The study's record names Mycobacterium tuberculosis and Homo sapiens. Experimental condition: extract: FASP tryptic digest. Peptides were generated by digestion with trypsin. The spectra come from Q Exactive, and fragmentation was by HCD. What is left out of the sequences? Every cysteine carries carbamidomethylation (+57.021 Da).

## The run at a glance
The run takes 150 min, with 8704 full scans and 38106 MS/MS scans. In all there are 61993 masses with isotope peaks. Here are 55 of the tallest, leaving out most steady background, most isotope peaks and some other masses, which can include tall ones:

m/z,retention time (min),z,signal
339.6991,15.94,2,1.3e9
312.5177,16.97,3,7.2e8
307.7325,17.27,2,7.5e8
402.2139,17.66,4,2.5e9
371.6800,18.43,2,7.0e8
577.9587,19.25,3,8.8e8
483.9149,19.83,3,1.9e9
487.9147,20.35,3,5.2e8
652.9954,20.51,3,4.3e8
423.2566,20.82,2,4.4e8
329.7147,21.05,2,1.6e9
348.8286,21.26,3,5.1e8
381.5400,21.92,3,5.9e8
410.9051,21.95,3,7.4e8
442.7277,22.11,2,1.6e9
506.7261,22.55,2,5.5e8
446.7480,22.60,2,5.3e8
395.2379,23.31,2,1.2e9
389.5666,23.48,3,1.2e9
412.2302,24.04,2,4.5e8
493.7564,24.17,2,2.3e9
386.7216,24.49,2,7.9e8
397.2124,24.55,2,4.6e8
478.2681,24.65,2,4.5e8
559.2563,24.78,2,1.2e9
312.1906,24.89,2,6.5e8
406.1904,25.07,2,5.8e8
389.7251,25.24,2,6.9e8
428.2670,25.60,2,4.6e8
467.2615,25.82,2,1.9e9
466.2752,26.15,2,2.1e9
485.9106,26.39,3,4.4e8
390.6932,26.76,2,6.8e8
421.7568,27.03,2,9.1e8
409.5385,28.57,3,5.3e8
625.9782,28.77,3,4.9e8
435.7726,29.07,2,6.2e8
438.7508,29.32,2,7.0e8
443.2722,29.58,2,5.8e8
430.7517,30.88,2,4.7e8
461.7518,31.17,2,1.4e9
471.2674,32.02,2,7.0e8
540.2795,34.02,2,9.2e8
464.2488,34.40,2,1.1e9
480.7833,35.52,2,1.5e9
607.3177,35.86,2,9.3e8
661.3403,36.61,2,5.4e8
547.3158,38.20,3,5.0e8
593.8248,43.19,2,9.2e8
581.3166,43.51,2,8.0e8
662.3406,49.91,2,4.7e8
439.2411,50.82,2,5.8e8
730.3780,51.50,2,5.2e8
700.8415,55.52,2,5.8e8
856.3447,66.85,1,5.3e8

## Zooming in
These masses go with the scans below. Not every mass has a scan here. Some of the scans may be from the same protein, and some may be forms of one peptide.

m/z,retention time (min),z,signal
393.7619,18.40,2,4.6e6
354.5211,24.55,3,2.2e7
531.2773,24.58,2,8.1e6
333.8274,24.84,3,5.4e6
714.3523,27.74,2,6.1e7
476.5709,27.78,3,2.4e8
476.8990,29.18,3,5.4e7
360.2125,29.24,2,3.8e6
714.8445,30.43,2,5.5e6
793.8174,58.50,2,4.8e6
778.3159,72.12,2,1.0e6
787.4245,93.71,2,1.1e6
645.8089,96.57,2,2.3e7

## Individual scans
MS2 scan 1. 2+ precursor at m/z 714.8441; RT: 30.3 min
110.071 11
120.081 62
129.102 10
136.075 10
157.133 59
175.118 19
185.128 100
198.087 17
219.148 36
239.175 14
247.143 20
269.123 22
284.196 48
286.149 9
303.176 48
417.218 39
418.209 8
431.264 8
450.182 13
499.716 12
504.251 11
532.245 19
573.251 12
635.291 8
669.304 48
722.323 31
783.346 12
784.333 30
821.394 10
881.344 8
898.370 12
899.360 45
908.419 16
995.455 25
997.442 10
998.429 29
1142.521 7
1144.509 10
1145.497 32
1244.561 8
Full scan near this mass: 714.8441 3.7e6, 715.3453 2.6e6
Possible sequences:
1. ALVFVDN[Deamidated]HDNQR (99%)
Annotation:
imm. H: 110.071
imm. F: 120.081
a2: 157.133
y1: 175.118
b2: 185.128
internal-VF-CO: 219.148
internal-VF: 247.143
b3: 284.196
y2-NH3: 286.149
y2: 303.176
y3: 417.218
b4: 431.264
y7++: 450.182
y8++: 499.716
y4: 532.245
y9++: 573.251
y5: 669.304
y6: 784.333
y7-H2O: 881.344
y7: 899.360
y8: 998.429
y9: 1145.497
y10: 1244.561

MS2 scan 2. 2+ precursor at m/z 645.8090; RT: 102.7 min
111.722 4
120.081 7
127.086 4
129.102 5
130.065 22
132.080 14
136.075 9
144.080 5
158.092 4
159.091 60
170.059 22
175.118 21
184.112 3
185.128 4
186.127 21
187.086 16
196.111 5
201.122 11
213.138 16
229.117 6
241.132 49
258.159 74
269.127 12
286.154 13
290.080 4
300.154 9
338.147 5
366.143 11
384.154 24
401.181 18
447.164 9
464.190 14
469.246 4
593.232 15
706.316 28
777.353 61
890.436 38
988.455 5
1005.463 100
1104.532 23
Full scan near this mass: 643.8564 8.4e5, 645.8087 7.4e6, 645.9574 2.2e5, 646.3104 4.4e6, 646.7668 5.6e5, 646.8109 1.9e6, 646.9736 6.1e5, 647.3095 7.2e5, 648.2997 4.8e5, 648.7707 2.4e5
Possible sequences:
1. WVDIALECER (99%)
Annotation:
y1-NH3: 158.092
imm. W: 159.091
y1: 175.118
internal-IA: 185.128
internal-DI-CO: 201.122
internal-DI: 229.117
a2: 258.159
b2: 286.154
internal-EC: 290.080
internal-DIA: 300.154
b3: 401.181
y3-NH3: 447.164
y3: 464.190
y4: 593.232
y5: 706.316
y6: 777.353
y7: 890.436
y8: 1005.463
y9: 1104.532

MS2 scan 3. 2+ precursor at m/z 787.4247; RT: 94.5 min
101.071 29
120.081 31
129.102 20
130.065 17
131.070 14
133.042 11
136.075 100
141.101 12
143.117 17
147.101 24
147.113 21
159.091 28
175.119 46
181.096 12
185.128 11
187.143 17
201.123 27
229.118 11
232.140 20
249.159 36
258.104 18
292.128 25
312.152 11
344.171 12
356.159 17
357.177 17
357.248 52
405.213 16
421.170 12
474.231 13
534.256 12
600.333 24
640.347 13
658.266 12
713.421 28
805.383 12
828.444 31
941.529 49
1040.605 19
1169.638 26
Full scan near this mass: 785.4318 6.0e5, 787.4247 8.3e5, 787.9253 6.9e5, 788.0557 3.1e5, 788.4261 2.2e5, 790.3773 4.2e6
Possible sequences:
1. IYQEVIDLGGEPIK (99%)
Annotation:
imm. Q: 101.071
y1-H2O: 129.102
imm. Y: 136.075
y1: 147.113
internal-EV-CO: 201.123
internal-EV: 229.118
a2: 249.159
internal-YQ: 292.128
internal-QEV: 357.177
y3: 357.248
b3: 405.213
internal-YQE: 421.170
b4: 534.256
y6: 600.333
y12-H2O++: 640.347
y7: 713.421
y8: 828.444
y9: 941.529
y10: 1040.605
y11: 1169.638

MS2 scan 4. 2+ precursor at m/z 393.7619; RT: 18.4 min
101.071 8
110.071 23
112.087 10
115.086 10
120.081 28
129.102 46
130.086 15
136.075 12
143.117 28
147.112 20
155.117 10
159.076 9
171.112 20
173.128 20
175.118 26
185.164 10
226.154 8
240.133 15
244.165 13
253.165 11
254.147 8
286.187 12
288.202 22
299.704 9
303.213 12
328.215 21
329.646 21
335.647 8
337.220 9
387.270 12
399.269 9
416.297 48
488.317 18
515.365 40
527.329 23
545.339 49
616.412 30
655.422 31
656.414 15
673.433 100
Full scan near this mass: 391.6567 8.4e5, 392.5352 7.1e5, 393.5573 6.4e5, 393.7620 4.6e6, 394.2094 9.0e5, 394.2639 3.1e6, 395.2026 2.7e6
Possible sequences:
1. LGTVIRK (99%)
Annotation:
imm. R-NH3: 112.087
y1-H2O: 129.102
y1-NH3: 130.086
a2: 143.117
y1: 147.112
internal-GT: 159.076
b2: 171.112
a3: 244.165
b3-H2O: 254.147
y2-NH3: 286.187
y5-H2O++: 299.704
y2: 303.213
y6-H2O++: 328.215
y6++: 337.220
y3-NH3: 399.269
y3: 416.297
y4: 515.365
y5: 616.412
y6-H2O: 655.422
y6: 673.433

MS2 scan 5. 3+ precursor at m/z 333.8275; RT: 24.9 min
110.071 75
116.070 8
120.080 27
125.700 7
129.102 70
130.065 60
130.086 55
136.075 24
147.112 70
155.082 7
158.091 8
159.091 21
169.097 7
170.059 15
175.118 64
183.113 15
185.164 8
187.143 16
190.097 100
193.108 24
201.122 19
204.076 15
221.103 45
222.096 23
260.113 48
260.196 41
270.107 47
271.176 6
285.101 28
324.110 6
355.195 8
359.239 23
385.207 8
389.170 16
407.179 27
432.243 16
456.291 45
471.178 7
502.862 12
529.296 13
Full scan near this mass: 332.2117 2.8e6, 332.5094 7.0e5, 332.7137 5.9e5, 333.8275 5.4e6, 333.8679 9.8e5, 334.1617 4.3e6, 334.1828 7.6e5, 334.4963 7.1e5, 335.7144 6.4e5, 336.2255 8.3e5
Possible sequences:
1. HM[Oxidation]WPGDIK (98%)
Annotation:
imm. H: 110.071
y1-H2O: 129.102
y1-NH3: 130.086
y1: 147.112
imm. W: 159.091
b2-CH4SO: 221.103
y2: 260.196
internal-PGD: 270.107
b2: 285.101
b3-CH4SO: 407.179
y4: 432.243
b3: 471.178
y5: 529.296

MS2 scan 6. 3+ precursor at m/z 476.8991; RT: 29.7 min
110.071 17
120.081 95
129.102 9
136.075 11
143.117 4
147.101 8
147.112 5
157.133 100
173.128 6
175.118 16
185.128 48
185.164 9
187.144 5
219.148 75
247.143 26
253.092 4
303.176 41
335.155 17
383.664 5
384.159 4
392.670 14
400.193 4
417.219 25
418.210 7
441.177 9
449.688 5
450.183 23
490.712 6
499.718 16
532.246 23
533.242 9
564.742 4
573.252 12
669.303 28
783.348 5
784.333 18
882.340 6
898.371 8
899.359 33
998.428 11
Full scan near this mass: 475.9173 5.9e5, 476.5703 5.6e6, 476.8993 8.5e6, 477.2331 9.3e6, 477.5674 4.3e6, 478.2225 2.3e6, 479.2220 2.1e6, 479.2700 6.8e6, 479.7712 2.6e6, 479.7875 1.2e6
The same neutral mass as scan 1, in a different charge state. Shared peaks include that scan's y4, y5, y6, y7, y7++, y8, y8++ and y9++.
Possible sequences:
1. ALVFVDN[Deamidated]HDNQR (99%)
Annotation:
imm. H: 110.071
imm. F: 120.081
a2: 157.133
y1: 175.118
b2: 185.128
internal-VF-CO: 219.148
internal-VF: 247.143
internal-N[Deamidated]H: 253.092
y2: 303.176
y5++: 335.155
y6-H2O++: 383.664
y6-NH3++: 384.159
y6++: 392.670
y3-NH3: 400.193
y3: 417.219
y7-H2O++: 441.177
y7++: 450.183
y8-H2O++: 490.712
y8++: 499.718
y4: 532.246
y9-NH3++: 564.742
y9++: 573.252
y5: 669.303
y6: 784.333
y7-NH3: 882.340
y7: 899.359
y8: 998.428

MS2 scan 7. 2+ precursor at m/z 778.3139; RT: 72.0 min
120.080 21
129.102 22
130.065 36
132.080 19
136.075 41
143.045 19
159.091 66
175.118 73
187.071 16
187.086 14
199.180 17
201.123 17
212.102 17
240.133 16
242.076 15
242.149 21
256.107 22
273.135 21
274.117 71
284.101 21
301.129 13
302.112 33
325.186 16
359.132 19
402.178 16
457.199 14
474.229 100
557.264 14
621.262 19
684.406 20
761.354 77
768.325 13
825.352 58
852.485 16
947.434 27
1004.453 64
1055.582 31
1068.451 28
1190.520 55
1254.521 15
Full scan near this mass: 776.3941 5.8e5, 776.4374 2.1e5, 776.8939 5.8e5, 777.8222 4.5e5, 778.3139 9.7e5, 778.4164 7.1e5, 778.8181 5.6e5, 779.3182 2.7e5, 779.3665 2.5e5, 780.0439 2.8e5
Possible sequences:
1. N[Deamidated]WGEGWGFM[Oxidation]PSDR (99%)
Annotation:
imm. F: 120.080
imm. W: 159.091
y1: 175.118
internal-GE: 187.071
a2: 274.117
b2-H2O: 284.101
internal-GWG: 301.129
b2: 302.112
b3: 359.132
y4-NH3: 457.199
y4: 474.229
y5-CH4SO: 557.264
y5: 621.262
y7-CH4SO: 761.354
y6: 768.325
y7: 825.352
y8-CH4SO: 947.434
y9-CH4SO: 1004.453
y9: 1068.451
y11-CH4SO: 1190.520
y11: 1254.521

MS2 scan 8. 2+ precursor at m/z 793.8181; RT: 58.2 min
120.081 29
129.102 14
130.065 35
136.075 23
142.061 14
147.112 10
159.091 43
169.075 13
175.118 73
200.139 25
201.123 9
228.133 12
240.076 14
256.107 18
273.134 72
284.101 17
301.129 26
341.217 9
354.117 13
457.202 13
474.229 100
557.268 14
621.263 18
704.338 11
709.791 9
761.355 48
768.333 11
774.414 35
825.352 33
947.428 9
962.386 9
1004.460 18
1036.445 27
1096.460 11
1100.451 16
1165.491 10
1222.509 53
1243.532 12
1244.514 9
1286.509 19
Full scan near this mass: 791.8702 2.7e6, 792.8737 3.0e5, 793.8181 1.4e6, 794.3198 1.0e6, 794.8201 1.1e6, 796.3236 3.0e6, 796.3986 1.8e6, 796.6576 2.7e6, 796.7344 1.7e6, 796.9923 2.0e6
Compared with scan 7, the neutral mass is about 31.01 Da heavier. The peaks in common include that scan's y1, y4, y5, y6 and y7.
Possible sequences:
1. NWGEGW[Dioxidation]GFM[Oxidation]PSDR (90%)
Annotation:
imm. F: 120.081
imm. W: 159.091
y1: 175.118
a2: 273.134
b2-NH3: 284.101
b2: 301.129
y4-NH3: 457.202
y4: 474.229
y5-CH4SO: 557.268
y5: 621.263
y6-CH4SO: 704.338
y7-CH4SO: 761.355
y6: 768.333
y7: 825.352
y9-CH4SO: 1036.445
y9: 1100.451
y10-CH4SO: 1165.491
y11-CH4SO: 1222.509
y11: 1286.509

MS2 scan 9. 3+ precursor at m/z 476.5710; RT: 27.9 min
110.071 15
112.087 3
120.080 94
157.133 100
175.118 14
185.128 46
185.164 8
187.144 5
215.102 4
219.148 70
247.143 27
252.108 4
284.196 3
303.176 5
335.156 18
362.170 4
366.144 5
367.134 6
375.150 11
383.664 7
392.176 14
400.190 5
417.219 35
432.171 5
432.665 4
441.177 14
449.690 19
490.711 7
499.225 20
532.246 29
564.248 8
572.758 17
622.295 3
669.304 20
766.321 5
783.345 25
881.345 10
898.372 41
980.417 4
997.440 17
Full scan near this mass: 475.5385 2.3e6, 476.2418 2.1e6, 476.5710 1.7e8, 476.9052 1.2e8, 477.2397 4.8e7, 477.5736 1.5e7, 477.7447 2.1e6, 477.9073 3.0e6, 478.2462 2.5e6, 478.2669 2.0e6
Against scan 1, this peptide measures about 0.98 Da lighter. Recurring here: that scan's b2, b3, y1, y2, y3, y4 and y5. Moved by the same mass, divided by the ion's charge: scan 1's y6 to 783.345, y7 to 898.372, y7++ to 449.690, y8 to 997.440, y8++ to 499.225.
Possible sequences:
1. ALVFVDNHDNQR (99%)
Annotation:
imm. H: 110.071
imm. R-NH3: 112.087
imm. F: 120.080
a2: 157.133
y1: 175.118
b2: 185.128
internal-VD: 215.102
internal-VF-CO: 219.148
internal-VF: 247.143
internal-NH: 252.108
b3: 284.196
y2: 303.176
y5++: 335.156
internal-FVD: 362.170
internal-DNH: 367.134
y6-NH3++: 383.664
y6++: 392.176
y3-NH3: 400.190
y3: 417.219
y7-NH3++: 441.177
y7++: 449.690
y8-NH3++: 490.711
y8++: 499.225
y4: 532.246
y9-NH3++: 564.248
y9++: 572.758
y10++: 622.295
y5: 669.304
y6-NH3: 766.321
y6: 783.345
y7-NH3: 881.345
y7: 898.372
y8-NH3: 980.417
y8: 997.440

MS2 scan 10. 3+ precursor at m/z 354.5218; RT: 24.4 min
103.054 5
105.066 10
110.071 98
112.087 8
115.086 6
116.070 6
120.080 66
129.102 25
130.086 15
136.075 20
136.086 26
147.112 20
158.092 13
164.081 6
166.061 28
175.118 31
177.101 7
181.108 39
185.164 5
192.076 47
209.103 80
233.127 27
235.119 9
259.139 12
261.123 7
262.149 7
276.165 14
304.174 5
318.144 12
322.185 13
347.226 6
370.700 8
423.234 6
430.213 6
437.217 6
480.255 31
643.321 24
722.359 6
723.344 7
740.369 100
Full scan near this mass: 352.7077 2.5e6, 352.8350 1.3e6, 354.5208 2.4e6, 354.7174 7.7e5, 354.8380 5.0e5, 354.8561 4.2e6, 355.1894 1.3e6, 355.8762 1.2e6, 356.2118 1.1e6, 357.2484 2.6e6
Possible sequences:
1. LAHPYGFTR (99%)
Annotation:
imm. H: 110.071
imm. R-NH3: 112.087
imm. F: 120.080
imm. Y: 136.075
y1-NH3: 158.092
y1: 175.118
internal-AH-CO: 181.108
internal-AH: 209.103
internal-PY-CO: 233.127
internal-HP: 235.119
y2-NH3: 259.139
internal-PY: 261.123
y2: 276.165
b3-H2O: 304.174
internal-PYG: 318.144
b3: 322.185
y3: 423.234
y7-H2O++: 430.213
y4: 480.255
y5: 643.321
y6-H2O: 722.359
y6-NH3: 723.344
y6: 740.369

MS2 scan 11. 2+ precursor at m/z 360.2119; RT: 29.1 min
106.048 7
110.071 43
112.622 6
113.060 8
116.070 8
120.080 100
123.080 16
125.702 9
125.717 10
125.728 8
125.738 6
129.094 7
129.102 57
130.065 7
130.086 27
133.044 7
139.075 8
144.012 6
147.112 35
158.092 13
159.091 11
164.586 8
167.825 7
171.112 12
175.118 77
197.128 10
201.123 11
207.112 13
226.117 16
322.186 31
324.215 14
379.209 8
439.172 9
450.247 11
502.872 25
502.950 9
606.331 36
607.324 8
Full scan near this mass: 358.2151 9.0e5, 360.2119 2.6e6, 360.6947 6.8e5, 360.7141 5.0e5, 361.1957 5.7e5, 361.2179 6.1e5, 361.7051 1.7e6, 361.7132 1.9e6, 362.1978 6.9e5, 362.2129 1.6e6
Possible sequences:
1. IGVAGFR (99%)
Annotation:
imm. F: 120.080
y1-NH3: 158.092
b2: 171.112
y1: 175.118
y2: 322.186
y3: 379.209
y4: 450.247
y6: 606.331

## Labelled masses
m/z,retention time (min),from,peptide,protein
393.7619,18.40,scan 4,LGTVIRK,AMY1A (or a close relative)
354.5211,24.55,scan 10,LAHPYGFTR,AMY1A (or a close relative)
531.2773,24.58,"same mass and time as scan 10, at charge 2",LAHPYGFTR,AMY1A (or a close relative)
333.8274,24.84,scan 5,HM[Oxidation]WPGDIK,AMY1A (or a close relative)
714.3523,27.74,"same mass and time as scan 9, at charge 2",ALVFVDNHDNQR,AMY1A (or a close relative)
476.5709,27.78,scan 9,ALVFVDNHDNQR,AMY1A (or a close relative)
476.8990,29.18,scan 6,ALVFVDN[Deamidated]HDNQR,AMY1A (or a close relative)
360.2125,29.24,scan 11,IGVAGFR,AMY1A (or a close relative)
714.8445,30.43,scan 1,ALVFVDN[Deamidated]HDNQR,AMY1A (or a close relative)
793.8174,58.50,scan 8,NWGEGW[Dioxidation]GFM[Oxidation]PSDR,AMY1A (or a close relative)
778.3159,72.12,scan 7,N[Deamidated]WGEGWGFM[Oxidation]PSDR,AMY1A (or a close relative)
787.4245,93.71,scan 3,IYQEVIDLGGEPIK,AMY1A (or a close relative)
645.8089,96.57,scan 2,WVDIALECER,AMY1A (or a close relative)

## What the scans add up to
- Scans 1, 2, 3, 4, 5, 6, 7, 8, 9, 10 and 11: 8 peptides of Alpha-amylase 1A (AMY1A, P0DUB6). These scans cover residues 36-45, 204-210, 216-223, 245-258, 277-283, 294-318 and 344-352 of its 511 residues. Each could also come from a close relative.